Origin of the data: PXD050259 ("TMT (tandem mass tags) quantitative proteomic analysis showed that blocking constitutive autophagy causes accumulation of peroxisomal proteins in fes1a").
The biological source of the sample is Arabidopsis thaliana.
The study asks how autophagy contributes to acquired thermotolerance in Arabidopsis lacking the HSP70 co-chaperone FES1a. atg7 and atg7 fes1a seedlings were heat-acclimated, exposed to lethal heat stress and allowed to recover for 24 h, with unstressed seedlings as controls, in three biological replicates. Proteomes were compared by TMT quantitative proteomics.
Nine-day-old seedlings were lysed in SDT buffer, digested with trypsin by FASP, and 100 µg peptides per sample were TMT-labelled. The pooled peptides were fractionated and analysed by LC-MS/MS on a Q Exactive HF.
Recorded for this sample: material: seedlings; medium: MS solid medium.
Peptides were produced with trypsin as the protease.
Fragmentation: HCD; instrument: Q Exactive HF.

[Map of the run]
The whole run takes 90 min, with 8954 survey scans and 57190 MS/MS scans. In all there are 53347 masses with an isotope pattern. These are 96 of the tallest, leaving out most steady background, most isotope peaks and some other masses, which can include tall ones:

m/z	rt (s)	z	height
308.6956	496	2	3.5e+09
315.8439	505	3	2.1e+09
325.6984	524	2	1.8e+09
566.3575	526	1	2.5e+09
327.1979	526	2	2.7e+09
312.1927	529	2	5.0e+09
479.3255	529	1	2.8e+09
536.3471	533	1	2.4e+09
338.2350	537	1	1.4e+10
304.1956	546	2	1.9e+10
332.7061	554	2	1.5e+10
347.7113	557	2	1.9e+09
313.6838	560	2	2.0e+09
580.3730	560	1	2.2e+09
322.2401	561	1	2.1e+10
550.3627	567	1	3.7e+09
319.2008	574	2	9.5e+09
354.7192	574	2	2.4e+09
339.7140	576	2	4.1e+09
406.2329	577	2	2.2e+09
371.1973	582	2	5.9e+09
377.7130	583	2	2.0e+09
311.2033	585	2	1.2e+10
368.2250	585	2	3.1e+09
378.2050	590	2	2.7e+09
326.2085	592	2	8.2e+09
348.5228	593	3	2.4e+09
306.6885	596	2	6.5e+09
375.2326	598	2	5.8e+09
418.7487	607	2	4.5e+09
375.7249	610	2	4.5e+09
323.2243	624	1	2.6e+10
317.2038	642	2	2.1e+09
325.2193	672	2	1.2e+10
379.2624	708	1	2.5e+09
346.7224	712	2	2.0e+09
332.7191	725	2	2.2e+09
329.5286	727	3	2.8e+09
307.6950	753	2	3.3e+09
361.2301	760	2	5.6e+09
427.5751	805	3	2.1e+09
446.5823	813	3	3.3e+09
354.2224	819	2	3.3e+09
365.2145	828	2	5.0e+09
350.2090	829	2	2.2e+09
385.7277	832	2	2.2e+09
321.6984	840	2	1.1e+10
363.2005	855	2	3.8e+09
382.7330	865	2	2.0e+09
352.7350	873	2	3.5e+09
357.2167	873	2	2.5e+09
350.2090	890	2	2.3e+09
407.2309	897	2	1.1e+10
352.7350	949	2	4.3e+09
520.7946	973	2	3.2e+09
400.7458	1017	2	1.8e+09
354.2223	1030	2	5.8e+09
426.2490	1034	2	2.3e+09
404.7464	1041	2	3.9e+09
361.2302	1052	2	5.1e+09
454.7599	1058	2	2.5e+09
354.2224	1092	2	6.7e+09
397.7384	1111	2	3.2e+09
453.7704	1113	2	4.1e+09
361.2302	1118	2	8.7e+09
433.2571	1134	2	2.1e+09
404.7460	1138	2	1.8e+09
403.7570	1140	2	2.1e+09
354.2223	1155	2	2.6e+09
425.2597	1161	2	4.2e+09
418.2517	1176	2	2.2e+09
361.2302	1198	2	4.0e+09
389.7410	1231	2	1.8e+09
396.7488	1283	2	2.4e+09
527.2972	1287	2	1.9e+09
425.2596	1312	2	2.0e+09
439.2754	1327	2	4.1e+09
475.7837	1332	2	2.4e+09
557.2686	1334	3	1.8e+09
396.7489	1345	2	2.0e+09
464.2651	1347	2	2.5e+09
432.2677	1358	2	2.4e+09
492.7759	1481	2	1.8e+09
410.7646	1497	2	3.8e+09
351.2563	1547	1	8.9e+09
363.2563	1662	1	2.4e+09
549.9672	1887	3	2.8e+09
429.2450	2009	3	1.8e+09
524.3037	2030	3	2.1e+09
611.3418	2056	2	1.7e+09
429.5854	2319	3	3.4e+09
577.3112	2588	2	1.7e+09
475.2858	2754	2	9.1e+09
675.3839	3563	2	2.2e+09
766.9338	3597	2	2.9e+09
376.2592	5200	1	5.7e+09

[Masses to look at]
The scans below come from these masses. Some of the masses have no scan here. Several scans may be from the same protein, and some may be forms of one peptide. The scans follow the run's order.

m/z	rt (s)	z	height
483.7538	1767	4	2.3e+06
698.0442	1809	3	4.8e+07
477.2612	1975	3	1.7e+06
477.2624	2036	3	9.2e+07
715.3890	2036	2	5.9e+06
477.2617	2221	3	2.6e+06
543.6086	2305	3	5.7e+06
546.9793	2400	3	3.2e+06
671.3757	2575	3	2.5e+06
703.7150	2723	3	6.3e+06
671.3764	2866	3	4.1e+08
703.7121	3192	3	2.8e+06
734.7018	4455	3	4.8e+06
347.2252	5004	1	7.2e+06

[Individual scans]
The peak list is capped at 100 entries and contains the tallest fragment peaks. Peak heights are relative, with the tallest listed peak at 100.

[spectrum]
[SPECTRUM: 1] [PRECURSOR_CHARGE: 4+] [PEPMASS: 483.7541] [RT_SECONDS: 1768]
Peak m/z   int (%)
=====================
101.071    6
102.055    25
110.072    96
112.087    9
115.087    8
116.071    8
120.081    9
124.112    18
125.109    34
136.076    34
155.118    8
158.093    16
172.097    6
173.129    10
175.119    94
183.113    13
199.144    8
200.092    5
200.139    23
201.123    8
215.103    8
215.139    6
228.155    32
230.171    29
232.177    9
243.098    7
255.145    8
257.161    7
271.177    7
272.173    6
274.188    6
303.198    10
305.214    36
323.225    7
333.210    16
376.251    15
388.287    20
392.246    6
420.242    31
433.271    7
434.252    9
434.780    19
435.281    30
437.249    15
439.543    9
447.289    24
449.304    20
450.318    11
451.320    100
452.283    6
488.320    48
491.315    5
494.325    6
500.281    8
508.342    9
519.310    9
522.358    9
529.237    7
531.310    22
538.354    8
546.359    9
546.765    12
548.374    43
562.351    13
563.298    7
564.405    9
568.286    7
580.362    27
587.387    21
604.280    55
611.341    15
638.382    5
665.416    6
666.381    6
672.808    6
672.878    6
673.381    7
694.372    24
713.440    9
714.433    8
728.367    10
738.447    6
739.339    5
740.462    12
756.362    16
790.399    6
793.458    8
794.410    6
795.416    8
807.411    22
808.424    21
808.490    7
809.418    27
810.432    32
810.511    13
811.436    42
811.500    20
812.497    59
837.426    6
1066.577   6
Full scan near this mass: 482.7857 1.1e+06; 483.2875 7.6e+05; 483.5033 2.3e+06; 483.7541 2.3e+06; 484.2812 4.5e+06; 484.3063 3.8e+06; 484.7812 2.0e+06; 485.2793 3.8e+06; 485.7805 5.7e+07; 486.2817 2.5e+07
Peak assignments:
- 102.055: E immonium
- 110.072: H immonium
- 112.087: R-NH3 immonium
- 158.093: y1-NH3
- 175.119: y1
- 271.177: y2-NH3
- 305.214: whole tag
- 420.242: y7(2+)
- 434.252: b1
- 437.249: int HVSL
- 488.320: y4
- 546.765: b7(2+)
- 563.298: b2
- 587.387: y5
- 604.280: b8(2+)
- 672.808: b9(2+)
Peptide: [TMTpro]-EESRGNDDHVSLIR with an M+1 precursor
Match probability: 99%
Other candidates: none
From: 14-3-3-like protein GF14 chi (GRF1, P42643)

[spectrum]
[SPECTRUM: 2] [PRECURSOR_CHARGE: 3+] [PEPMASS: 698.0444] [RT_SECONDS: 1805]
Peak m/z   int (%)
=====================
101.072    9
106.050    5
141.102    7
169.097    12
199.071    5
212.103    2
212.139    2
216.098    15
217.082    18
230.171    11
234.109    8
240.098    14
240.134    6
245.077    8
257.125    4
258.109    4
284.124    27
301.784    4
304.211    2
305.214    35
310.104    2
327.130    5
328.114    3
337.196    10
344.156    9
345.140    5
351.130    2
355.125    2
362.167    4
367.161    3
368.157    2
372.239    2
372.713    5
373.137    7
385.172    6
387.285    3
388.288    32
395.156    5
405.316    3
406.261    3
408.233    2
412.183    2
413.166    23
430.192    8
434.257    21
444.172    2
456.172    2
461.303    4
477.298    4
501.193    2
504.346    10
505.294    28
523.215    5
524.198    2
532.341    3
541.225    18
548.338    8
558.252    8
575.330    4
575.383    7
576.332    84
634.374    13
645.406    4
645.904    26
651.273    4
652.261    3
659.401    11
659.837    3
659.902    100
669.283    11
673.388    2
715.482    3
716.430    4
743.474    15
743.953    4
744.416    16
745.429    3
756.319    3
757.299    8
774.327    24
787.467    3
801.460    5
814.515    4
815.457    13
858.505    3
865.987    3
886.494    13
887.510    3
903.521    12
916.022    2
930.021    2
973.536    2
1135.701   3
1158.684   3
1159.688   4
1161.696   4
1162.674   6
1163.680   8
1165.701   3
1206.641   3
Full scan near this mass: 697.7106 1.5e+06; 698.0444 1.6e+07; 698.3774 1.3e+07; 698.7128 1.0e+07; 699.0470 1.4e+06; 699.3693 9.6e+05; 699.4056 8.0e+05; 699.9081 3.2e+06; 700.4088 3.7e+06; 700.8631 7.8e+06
Peak assignments:
- 101.072: Q immonium
- 106.050: y1
- 141.102: int AP-CO
- 169.097: int AP
- 216.098: y2-H2O
- 217.082: y2-NH3
- 234.109: y2
- 240.098: int EQ-H2O
- 240.134: int AAP
- 245.077: int DE
- 257.125: int QQ
- 258.109: int EQ
- 284.124: int PAD
- 305.214: whole tag
- 344.156: y3-H2O
- 345.140: y3-NH3
- 355.125: int DEQ-H2O
- 362.167: y3
- 373.137: int DEQ
- 406.261: a1
- 413.166: int PADE
- 434.257: b1
- 444.172: int ADEQ
- 477.298: a2
- 501.193: int DEQQ
- 504.346: int AK[TMTpro]
- 505.294: b2
- 541.225: int PADEQ
- 548.338: a3
- 575.383: int AAK[TMTpro]
- 576.332: b3
- 659.902: b8(2+)
- 669.283: int PADEQQ
- 673.388: b4
- 716.430: a5
- 743.474: int PAAAK[TMTpro]
- 743.953: b10(2+)
- 744.416: b5
- 756.319: y7-H2O
- 757.299: y7-NH3
- 774.327: y7
- 787.467: a6
- 801.460: b11(2+)
- 815.457: b6
- 858.505: a7
- 865.987: b12(2+)
- 886.494: b7
- 930.021: b13(2+)
- 1206.641: y8
Peptide: [TMTpro]-EAAPAAAK[TMTpro]PADEQQS
Match probability: 99%
Other candidates: none
From: 14-3-3-like protein GF14 chi (GRF1, P42643)

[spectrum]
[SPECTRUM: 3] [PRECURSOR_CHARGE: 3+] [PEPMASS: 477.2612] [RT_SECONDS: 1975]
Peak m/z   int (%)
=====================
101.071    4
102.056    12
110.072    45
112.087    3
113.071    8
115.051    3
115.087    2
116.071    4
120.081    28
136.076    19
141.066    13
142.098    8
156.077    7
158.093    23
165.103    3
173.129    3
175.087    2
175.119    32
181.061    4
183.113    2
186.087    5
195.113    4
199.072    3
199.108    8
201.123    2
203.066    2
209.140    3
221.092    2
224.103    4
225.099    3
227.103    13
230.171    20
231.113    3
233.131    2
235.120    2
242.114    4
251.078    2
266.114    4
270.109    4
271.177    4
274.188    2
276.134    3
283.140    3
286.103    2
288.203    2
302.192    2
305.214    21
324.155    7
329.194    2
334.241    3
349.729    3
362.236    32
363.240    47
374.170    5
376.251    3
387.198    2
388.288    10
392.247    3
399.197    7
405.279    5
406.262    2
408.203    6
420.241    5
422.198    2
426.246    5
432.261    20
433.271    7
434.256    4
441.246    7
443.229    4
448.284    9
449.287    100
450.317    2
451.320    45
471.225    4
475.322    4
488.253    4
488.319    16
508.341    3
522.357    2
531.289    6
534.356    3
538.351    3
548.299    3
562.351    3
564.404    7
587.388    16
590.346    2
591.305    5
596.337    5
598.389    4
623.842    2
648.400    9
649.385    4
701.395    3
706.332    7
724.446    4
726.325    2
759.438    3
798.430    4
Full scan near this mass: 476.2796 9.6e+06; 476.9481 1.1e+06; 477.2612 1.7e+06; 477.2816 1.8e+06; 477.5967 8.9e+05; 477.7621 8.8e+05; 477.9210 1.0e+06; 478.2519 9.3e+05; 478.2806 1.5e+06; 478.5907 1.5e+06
Peak assignments:
- 110.072: H immonium
- 112.087: R-NH3 immonium
- 158.093: y1-NH3
- 175.119: y1
- 271.177: y2-NH3
- 288.203: y2
- 305.214: whole tag
- 334.241: a1
- 362.236: b1
- 420.241: y7(2+)
- 422.198: b5(2+)
- 448.284: a2
- 488.319: y4
- 587.388: y5
- 591.305: b3
- 706.332: b4
- 724.446: y6
Peptide: [TMTpro]-GNDDHVSLIR
Match probability: 99%
Other candidates: none
From: 14-3-3-like protein GF14 chi (GRF1, P42643)

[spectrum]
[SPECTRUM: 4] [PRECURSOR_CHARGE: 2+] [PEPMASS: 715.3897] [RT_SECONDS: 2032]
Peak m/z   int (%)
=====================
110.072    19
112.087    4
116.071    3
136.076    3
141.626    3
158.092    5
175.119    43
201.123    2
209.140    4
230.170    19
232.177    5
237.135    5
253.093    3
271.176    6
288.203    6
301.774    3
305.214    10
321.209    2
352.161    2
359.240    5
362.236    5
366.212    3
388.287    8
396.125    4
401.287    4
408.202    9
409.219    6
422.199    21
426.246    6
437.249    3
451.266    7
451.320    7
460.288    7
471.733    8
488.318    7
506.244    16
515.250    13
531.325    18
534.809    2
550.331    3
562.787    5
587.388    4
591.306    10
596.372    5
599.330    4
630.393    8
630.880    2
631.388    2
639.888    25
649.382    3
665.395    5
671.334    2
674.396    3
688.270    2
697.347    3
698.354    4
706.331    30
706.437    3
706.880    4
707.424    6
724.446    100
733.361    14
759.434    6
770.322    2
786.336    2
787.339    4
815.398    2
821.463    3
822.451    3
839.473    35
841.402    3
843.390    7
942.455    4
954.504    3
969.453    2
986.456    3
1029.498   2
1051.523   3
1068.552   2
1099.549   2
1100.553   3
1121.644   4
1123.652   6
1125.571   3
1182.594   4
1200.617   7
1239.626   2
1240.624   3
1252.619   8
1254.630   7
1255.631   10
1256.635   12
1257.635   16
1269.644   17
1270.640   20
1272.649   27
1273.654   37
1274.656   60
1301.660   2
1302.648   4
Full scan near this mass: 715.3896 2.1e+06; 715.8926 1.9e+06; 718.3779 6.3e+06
The same neutral mass as scan 3, in a different charge state. The peaks in common include scan 3's b3, b4, b5(2+), y1, y2, y4, y5 and y6.
Peak assignments:
- 110.072: H immonium
- 112.087: R-NH3 immonium
- 158.092: y1-NH3
- 175.119: y1
- 201.123: int SL
- 209.140: int HV-CO
- 237.135: int HV
- 253.093: int DH
- 271.176: y2-NH3
- 288.203: y2
- 305.214: whole tag
- 352.161: int DHV
- 362.236: b1
- 401.287: y3
- 422.199: b5(2+)
- 437.249: int HVSL
- 471.733: b6(2+)
- 488.318: y4
- 506.244: b7-H2O(2+)
- 515.250: b7(2+)
- 562.787: b8-H2O(2+)
- 587.388: y5
- 591.306: b3
- 706.331: b4
- 706.437: y6-H2O
- 706.880: p-NH3(2+)
- 707.424: y6-NH3
- 724.446: y6
- 815.398: a5
- 821.463: y7-H2O
- 822.451: y7-NH3
- 839.473: y7
- 843.390: b5
- 942.455: b6
- 954.504: y8
- 1029.498: b7
- 1051.523: y9-NH3
- 1068.552: y9
Peptide: [TMTpro]-GNDDHVSLIR
Match probability: 99%
Other candidates: none
From: 14-3-3-like protein GF14 chi (GRF1, P42643)

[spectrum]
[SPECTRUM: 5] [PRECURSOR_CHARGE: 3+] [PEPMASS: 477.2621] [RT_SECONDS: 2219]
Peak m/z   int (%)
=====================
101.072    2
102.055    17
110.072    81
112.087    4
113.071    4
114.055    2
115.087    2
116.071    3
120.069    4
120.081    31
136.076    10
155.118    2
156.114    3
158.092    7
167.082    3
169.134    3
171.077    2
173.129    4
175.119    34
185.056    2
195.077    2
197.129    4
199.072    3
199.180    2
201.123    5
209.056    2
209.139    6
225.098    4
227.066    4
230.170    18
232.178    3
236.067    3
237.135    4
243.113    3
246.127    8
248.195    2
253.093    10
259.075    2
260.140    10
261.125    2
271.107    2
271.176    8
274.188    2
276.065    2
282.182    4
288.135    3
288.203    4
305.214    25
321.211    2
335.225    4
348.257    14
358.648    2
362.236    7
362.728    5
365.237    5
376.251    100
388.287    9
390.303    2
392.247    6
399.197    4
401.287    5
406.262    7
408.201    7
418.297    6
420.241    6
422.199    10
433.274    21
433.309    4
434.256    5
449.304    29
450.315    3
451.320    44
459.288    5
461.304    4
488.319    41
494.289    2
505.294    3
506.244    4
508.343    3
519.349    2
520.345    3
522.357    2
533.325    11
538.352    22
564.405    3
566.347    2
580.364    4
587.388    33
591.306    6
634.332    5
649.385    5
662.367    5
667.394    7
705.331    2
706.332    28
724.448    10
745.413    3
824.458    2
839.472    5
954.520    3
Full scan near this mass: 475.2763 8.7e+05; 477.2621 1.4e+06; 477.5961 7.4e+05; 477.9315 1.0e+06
Same neutral mass as scan 4, in a different charge state, but 3 min later. Recurring here: scan 4's b5(2+), y1, y2, y3, y4, y5, y6 and y7.
Peak assignments:
- 110.072: H immonium
- 112.087: R-NH3 immonium
- 158.092: y1-NH3
- 175.119: y1
- 271.176: y2-NH3
- 288.203: y2
- 305.214: whole tag
- 362.236: b1
- 362.728: y6(2+)
- 401.287: y3
- 420.241: y7(2+)
- 422.199: b5(2+)
- 488.319: y4
- 506.244: b7-H2O(2+)
- 587.388: y5
- 591.306: b3
- 706.332: b4
- 724.448: y6
- 839.472: y7
Peptide: [TMTpro]-GNDDHVSLIR
Match probability: 99%
Other candidates: none
From: 14-3-3-like protein GF14 chi (GRF1, P42643)

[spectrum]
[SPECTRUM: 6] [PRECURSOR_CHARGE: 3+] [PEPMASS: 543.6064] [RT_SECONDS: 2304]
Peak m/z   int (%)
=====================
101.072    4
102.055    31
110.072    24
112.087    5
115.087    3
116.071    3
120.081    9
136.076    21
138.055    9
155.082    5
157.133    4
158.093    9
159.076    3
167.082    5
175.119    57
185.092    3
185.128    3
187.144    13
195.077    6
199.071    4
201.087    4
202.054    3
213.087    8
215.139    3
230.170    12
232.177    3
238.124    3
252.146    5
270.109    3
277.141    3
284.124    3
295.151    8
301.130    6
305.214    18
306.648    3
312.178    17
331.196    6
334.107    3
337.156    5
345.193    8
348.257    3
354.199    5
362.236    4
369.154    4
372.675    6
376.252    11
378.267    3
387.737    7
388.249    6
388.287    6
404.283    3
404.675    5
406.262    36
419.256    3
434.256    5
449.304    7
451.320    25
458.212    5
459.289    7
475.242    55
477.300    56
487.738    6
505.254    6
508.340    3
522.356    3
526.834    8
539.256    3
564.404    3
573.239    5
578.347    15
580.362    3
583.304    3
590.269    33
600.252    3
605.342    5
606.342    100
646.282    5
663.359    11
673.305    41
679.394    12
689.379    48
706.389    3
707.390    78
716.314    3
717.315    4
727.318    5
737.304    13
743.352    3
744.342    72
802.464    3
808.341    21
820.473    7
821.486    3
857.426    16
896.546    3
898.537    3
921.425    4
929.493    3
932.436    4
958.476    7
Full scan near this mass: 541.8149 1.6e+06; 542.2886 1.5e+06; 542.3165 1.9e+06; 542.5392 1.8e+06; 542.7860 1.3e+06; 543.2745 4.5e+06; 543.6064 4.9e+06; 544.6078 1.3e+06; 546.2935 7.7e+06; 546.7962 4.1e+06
Peak assignments:
- 102.055: E immonium
- 110.072: H immonium
- 112.087: R-NH3 immonium
- 136.076: Y immonium
- 157.133: int LA-CO
- 158.093: y1-NH3
- 175.119: y1
- 185.128: int LA
- 187.144: int TL-CO
- 201.087: int AE
- 215.139: int TL
- 238.124: y3(2+)
- 295.151: y2-NH3
- 301.130: int YH
- 305.214: whole tag
- 312.178: y2
- 334.107: int AM[Oxidation]D
- 337.156: y5-CH4SO(2+)
- 369.154: y5(2+)
- 372.675: y6-CH4SO(2+)
- 378.267: a1
- 404.675: y6(2+)
- 406.262: b1
- 449.304: a2
- 458.212: y3-NH3
- 459.289: b2-H2O
- 475.242: y3
- 477.300: b2
- 573.239: y4-NH3
- 578.347: a3
- 590.269: y4
- 606.342: b3
- 673.305: y5-CH4SO
- 679.394: a4
- 689.379: b4-H2O
- 707.390: b4
- 737.304: y5
- 744.342: y6-CH4SO
- 802.464: b5-H2O
- 808.341: y6
- 820.473: b5
- 857.426: y7-CH4SO
- 921.425: y7
- 958.476: y8-CH4SO
Peptide: [TMTpro]-TAETLAM[Oxidation]DYHR with an M+1 precursor
Match probability: 99%
Other candidates: none
From: UDP-glucuronic acid decarboxylase 1 (UXS1, Q8VZC0)

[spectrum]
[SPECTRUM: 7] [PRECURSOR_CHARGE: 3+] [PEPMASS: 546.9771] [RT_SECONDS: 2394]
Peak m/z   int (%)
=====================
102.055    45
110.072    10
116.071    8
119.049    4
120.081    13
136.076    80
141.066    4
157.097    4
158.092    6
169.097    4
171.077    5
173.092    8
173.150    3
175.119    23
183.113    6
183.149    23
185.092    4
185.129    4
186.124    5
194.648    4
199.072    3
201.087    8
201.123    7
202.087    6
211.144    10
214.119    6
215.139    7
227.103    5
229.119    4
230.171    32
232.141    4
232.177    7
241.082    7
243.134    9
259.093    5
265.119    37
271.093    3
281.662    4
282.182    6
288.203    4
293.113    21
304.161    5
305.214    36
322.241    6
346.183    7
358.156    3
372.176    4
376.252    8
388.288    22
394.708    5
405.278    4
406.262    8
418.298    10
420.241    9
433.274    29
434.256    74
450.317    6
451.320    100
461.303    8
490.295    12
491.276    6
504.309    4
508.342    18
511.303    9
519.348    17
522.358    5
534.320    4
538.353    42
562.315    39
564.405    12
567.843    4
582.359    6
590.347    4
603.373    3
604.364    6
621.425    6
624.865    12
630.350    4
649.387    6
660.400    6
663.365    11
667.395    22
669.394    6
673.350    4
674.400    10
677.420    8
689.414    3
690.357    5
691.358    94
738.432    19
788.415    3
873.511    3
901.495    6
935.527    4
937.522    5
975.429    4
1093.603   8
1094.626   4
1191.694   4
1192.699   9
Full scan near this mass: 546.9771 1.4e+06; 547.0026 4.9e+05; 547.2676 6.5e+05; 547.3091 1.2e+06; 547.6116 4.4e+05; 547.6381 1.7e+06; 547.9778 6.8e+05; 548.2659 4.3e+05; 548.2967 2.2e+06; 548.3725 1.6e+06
Peak assignments:
- 102.055: E immonium
- 282.182: int PLA
- 305.214: whole tag
- 405.278: a1
- 433.274: b1
- 451.320: y1
- 534.320: a2
- 538.353: y2
- 562.315: b2
- 649.387: y3-H2O
- 663.365: a3
- 667.395: y3
- 673.350: b3-H2O
- 691.358: b3
- 738.432: y4
- 788.415: b4
- 901.495: b5
Peptide: [TMTpro]-QEEPLAESK[TMTpro]
Match probability: 99%
Other candidates: none
From: RNA-binding KH domain-containing protein PEPPER (PEP, Q9SZH4)

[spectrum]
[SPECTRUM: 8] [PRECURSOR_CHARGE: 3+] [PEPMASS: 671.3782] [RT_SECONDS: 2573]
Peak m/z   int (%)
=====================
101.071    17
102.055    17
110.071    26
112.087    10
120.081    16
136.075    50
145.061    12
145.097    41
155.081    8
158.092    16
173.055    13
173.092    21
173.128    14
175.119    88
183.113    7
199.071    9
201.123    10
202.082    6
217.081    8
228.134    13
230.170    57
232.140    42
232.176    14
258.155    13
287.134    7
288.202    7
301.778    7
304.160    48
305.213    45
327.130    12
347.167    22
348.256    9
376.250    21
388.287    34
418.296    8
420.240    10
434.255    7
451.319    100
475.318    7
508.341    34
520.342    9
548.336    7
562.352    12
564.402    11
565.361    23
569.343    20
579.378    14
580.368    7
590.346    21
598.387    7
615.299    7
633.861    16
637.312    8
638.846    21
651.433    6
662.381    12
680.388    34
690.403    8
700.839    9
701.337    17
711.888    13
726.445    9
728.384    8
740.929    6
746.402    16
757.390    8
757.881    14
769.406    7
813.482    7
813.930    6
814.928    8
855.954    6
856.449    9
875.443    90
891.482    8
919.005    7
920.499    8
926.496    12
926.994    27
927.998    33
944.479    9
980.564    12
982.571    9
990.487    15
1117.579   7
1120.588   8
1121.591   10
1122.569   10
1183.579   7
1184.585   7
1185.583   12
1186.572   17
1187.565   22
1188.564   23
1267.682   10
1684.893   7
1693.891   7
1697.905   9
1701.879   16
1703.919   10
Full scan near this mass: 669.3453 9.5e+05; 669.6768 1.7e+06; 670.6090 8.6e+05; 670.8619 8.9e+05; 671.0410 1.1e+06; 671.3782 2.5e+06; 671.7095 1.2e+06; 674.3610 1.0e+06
Peak assignments:
- 102.055: E immonium
- 112.087: R-NH3 immonium
- 158.092: y1-NH3
- 175.119: y1
- 287.134: y2-NH3
- 304.160: y2
- 305.213: whole tag
- 348.256: a1
- 376.250: b1
- 475.318: b2
- 562.352: a3
- 569.343: b5(2+)
- 590.346: b3
- 633.861: b6(2+)
- 690.403: b7(2+)
- 711.888: y9(2+)
- 728.384: y6-H2O
- 740.929: b8(2+)
- 746.402: y6
- 769.406: y10(2+)
- 875.443: y7
Peptide: [TMTpro]-AVDK[TMTpro]DELTVEER
Match probability: 99%
Other candidates: none
From: 14-3-3-like protein GF14 chi (GRF1, P42643) (or a close relative)

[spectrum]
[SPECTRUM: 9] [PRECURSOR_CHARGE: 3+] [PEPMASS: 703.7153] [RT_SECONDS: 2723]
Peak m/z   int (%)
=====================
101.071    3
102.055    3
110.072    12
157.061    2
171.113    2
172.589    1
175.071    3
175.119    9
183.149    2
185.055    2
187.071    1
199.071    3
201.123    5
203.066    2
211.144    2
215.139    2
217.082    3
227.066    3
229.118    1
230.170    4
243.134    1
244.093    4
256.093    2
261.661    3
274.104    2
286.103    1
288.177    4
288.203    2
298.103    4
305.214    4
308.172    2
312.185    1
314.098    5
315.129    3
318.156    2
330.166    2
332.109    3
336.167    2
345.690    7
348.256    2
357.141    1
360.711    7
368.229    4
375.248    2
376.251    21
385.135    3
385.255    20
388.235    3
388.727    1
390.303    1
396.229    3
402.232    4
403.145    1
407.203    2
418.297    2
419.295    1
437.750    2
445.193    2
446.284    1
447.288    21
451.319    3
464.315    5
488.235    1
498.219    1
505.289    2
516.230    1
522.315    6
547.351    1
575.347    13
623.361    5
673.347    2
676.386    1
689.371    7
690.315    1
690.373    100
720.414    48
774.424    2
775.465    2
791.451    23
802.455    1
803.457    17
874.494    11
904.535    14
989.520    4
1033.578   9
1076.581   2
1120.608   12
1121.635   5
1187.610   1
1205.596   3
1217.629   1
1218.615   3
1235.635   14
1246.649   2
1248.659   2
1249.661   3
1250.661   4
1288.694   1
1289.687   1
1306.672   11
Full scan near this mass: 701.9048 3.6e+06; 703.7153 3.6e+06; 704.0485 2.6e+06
Peak assignments:
- 101.071: Q immonium
- 102.055: E immonium
- 110.072: H immonium
- 175.071: int N[Deamidated]S-CO
- 175.119: y1
- 183.149: int PI-CO
- 185.055: int N[Deamidated]S-H2O
- 187.071: int AN[Deamidated]
- 199.071: int SE-H2O
- 201.123: int DI-CO
- 203.066: int N[Deamidated]S
- 211.144: int PI
- 215.139: int EL-CO
- 217.082: int SE
- 229.118: int DI
- 243.134: int EL
- 244.093: int QD
- 256.093: int AN[Deamidated]S-H2O
- 261.661: y4(2+)
- 274.104: int AN[Deamidated]S
- 288.203: y2
- 305.214: whole tag
- 312.185: y5(2+)
- 314.098: int N[Deamidated]SE-H2O
- 315.129: int AQD
- 318.156: int PTH-H2O
- 330.166: int SEL
- 332.109: int N[Deamidated]SE
- 336.167: int PTH
- 348.256: a1
- 360.711: y6(2+)
- 368.229: y3-NH3
- 376.251: b1
- 385.255: y3
- 396.229: y7(2+)
- 403.145: int AN[Deamidated]SE
- 407.203: int APTH
- 419.295: a2
- 445.193: int N[Deamidated]SEL
- 447.288: b2
- 505.289: y4-NH3
- 522.315: y4
- 547.351: a3
- 575.347: b3
- 623.361: y5
- 673.347: b4-NH3
- 690.373: b4
- 720.414: y6
- 774.424: y7-NH3
- 775.465: a5
- 791.451: y7
- 803.457: b5
- 874.494: b6
- 904.535: y8
- 989.520: b7
- 1033.578: y9
- 1120.608: y10
- 1205.596: b9
- 1217.629: y11-H2O
- 1218.615: y11-NH3
- 1235.635: y11
- 1306.672: y12
Peptide: [TMTpro]-AAQDIAN[Deamidated]SELAPTHPIR
Match probability: 99%
Other candidates: none
From: 14-3-3-like protein GF14 chi (GRF1, P42643)

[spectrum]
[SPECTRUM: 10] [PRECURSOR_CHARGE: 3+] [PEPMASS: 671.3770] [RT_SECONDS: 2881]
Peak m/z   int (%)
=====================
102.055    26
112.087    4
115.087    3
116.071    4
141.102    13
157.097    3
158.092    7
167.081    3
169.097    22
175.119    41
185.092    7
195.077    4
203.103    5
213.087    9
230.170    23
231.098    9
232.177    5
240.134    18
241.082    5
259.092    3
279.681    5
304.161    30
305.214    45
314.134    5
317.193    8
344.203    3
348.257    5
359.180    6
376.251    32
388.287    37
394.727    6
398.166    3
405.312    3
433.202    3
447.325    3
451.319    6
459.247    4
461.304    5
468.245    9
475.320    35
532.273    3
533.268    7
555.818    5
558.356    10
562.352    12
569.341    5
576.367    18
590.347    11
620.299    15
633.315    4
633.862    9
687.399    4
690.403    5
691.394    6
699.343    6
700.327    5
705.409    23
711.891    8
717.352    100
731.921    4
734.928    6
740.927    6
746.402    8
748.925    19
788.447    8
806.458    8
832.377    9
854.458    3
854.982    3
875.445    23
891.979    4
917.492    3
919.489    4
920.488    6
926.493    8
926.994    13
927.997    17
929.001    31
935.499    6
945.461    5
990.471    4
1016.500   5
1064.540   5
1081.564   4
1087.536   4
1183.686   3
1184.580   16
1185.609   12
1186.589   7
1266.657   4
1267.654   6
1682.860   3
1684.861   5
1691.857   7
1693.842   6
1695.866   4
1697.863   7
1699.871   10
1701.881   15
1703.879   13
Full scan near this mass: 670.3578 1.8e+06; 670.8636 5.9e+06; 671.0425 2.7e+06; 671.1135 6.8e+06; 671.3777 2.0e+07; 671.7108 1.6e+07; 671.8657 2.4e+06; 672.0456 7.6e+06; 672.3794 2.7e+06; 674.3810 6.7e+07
The same precursor as scan 8, but 5 min later. The peaks in common include that scan's b6(2+), b7(2+), b8(2+), y1, y2, y6, y7 and y9(2+).
Peak assignments:
- 102.055: E immonium
- 112.087: R-NH3 immonium
- 158.092: y1-NH3
- 175.119: y1
- 304.161: y2
- 305.214: whole tag
- 348.257: a1
- 376.251: b1
- 433.202: y3
- 447.325: a2
- 475.320: b2
- 532.273: y4
- 562.352: a3
- 569.341: b5(2+)
- 590.347: b3
- 633.315: y5
- 633.862: b6(2+)
- 690.403: b7(2+)
- 711.891: y9(2+)
- 731.921: b8-H2O(2+)
- 740.927: b8(2+)
- 746.402: y6
- 854.982: b10(2+)
- 875.445: y7
- 990.471: y8
Peptide: [TMTpro]-AVDK[TMTpro]DELTVEER
Match probability: 99%
Other candidates: none
From: 14-3-3-like protein GF14 chi (GRF1, P42643) (or a close relative)

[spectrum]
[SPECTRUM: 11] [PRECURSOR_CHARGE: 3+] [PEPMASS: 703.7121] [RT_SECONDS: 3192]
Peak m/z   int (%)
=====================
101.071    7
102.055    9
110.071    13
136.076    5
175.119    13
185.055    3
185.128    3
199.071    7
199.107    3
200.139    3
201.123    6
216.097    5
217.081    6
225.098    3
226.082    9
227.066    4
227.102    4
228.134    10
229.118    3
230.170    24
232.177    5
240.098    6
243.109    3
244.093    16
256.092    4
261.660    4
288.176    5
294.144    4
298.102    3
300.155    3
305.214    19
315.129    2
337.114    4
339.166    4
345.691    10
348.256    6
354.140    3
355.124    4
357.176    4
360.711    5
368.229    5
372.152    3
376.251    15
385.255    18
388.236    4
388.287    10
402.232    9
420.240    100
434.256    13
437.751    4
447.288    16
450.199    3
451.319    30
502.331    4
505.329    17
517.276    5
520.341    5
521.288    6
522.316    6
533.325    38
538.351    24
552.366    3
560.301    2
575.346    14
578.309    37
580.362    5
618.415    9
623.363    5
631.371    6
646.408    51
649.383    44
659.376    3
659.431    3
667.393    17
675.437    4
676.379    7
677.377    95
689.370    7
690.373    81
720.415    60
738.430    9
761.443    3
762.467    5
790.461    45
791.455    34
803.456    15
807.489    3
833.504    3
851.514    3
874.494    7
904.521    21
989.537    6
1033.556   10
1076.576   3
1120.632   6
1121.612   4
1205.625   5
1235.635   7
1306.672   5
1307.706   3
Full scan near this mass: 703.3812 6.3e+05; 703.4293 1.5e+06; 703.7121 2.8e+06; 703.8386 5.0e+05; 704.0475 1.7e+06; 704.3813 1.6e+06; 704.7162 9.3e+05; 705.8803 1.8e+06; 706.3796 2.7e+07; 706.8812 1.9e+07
Same precursor as scan 9, but 8 min later. The peaks in common include scan 9's y4, y4(2+), y5, y6, y6(2+), y7, y11 and y12.
Peak assignments:
- 101.071: Q immonium
- 102.055: E immonium
- 110.071: H immonium
- 175.119: y1
- 261.660: y4(2+)
- 300.155: int DIA
- 305.214: whole tag
- 315.129: int AQD
- 348.256: a1
- 357.176: int QDI
- 360.711: y6(2+)
- 368.229: y3-NH3
- 376.251: b1
- 385.255: y3
- 447.288: b2
- 522.316: y4
- 575.346: b3
- 623.363: y5
- 690.373: b4
- 720.415: y6
- 791.455: y7
- 803.456: b5
- 874.494: b6
- 1235.635: y11
- 1306.672: y12
Peptide: [TMTpro]-AAQDIAN[Deamidated]SELAPTHPIR
Match probability: 95%
Other candidates: none
From: 14-3-3-like protein GF14 chi (GRF1, P42643)

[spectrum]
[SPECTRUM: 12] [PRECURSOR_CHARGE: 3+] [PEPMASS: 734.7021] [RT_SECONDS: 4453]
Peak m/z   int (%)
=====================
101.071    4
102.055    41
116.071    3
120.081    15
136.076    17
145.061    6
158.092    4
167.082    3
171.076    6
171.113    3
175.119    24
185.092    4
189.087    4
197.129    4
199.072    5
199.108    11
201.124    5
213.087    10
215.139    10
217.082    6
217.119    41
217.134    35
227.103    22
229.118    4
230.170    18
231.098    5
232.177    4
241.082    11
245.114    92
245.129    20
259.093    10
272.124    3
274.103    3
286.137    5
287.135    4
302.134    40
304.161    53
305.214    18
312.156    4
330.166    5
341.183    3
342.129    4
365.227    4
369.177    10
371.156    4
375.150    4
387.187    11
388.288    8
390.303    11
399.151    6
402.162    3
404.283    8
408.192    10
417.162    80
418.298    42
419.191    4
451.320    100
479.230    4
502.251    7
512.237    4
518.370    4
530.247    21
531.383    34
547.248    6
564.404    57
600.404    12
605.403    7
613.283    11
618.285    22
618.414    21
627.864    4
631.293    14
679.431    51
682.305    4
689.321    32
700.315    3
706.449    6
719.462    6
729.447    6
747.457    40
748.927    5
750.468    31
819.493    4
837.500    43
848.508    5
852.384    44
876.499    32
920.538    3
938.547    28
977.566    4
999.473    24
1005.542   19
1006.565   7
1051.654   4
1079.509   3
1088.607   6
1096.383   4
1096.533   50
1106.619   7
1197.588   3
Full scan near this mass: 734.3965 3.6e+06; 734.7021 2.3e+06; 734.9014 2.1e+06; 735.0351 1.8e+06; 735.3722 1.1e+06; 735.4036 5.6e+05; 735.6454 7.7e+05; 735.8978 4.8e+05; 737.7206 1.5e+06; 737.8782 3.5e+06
Peak assignments:
- 101.071: Q immonium
- 102.055: E immonium
- 120.081: F immonium
- 136.076: Y immonium
- 158.092: y1-NH3
- 175.119: y1
- 287.135: y2-NH3
- 304.161: y2
- 305.214: whole tag
- 312.156: int LSE-H2O
- 330.166: int LSE
- 390.303: a1
- 402.162: y3-NH3
- 408.192: int PFY
- 418.298: b1
- 419.191: y3
- 479.230: int PFYA
- 531.383: b2
- 547.248: y4
- 600.404: b3-H2O
- 618.285: y5
- 618.414: b3
- 689.321: y6
- 719.462: a4
- 729.447: b4-H2O
- 747.457: b4
- 848.508: a5
- 852.384: y7
- 876.499: b5
- 1005.542: b6
Peptide: [TMTpro]-ILSEEETPFYAAQDER
Match probability: 99%
Other candidates: none
From: RNA-binding KH domain-containing protein PEPPER (PEP, Q9SZH4)

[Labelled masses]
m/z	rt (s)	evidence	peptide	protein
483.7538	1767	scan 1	[TMTpro]-EESRGNDDHVSLIR with an M+1 precursor	GRF1
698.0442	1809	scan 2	[TMTpro]-EAAPAAAK[TMTpro]PADEQQS	GRF1
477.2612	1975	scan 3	[TMTpro]-GNDDHVSLIR	GRF1
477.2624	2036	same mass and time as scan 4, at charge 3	[TMTpro]-GNDDHVSLIR	GRF1
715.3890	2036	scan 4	[TMTpro]-GNDDHVSLIR	GRF1
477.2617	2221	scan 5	[TMTpro]-GNDDHVSLIR	GRF1
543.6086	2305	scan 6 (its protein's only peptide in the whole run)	[TMTpro]-TAETLAM[Oxidation]DYHR with an M+1 precursor	UXS1 (rests on one peptide)
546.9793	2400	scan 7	[TMTpro]-QEEPLAESK[TMTpro]	PEP
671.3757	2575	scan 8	[TMTpro]-AVDK[TMTpro]DELTVEER	GRF1 (or a close relative)
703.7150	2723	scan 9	[TMTpro]-AAQDIAN[Deamidated]SELAPTHPIR	GRF1
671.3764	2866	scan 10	[TMTpro]-AVDK[TMTpro]DELTVEER	GRF1 (or a close relative)
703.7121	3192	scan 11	[TMTpro]-AAQDIAN[Deamidated]SELAPTHPIR	GRF1
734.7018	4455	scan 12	[TMTpro]-ILSEEETPFYAAQDER	PEP
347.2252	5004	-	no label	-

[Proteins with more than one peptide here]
- Scans 1, 2, 3, 4, 5, 8, 9, 10 and 11: 5 peptides of 14-3-3-like protein GF14 chi (GRF1, P42643). These scans cover residues 39-50, 78-91, 162-178 and 253-267 of its 267 residues. 1 of the peptides could also come from a close relative.
- Scans 7 and 12: 2 peptides of RNA-binding KH domain-containing protein PEPPER (PEP, Q9SZH4). These scans cover residues 201-216 and 264-272 of its 495 residues.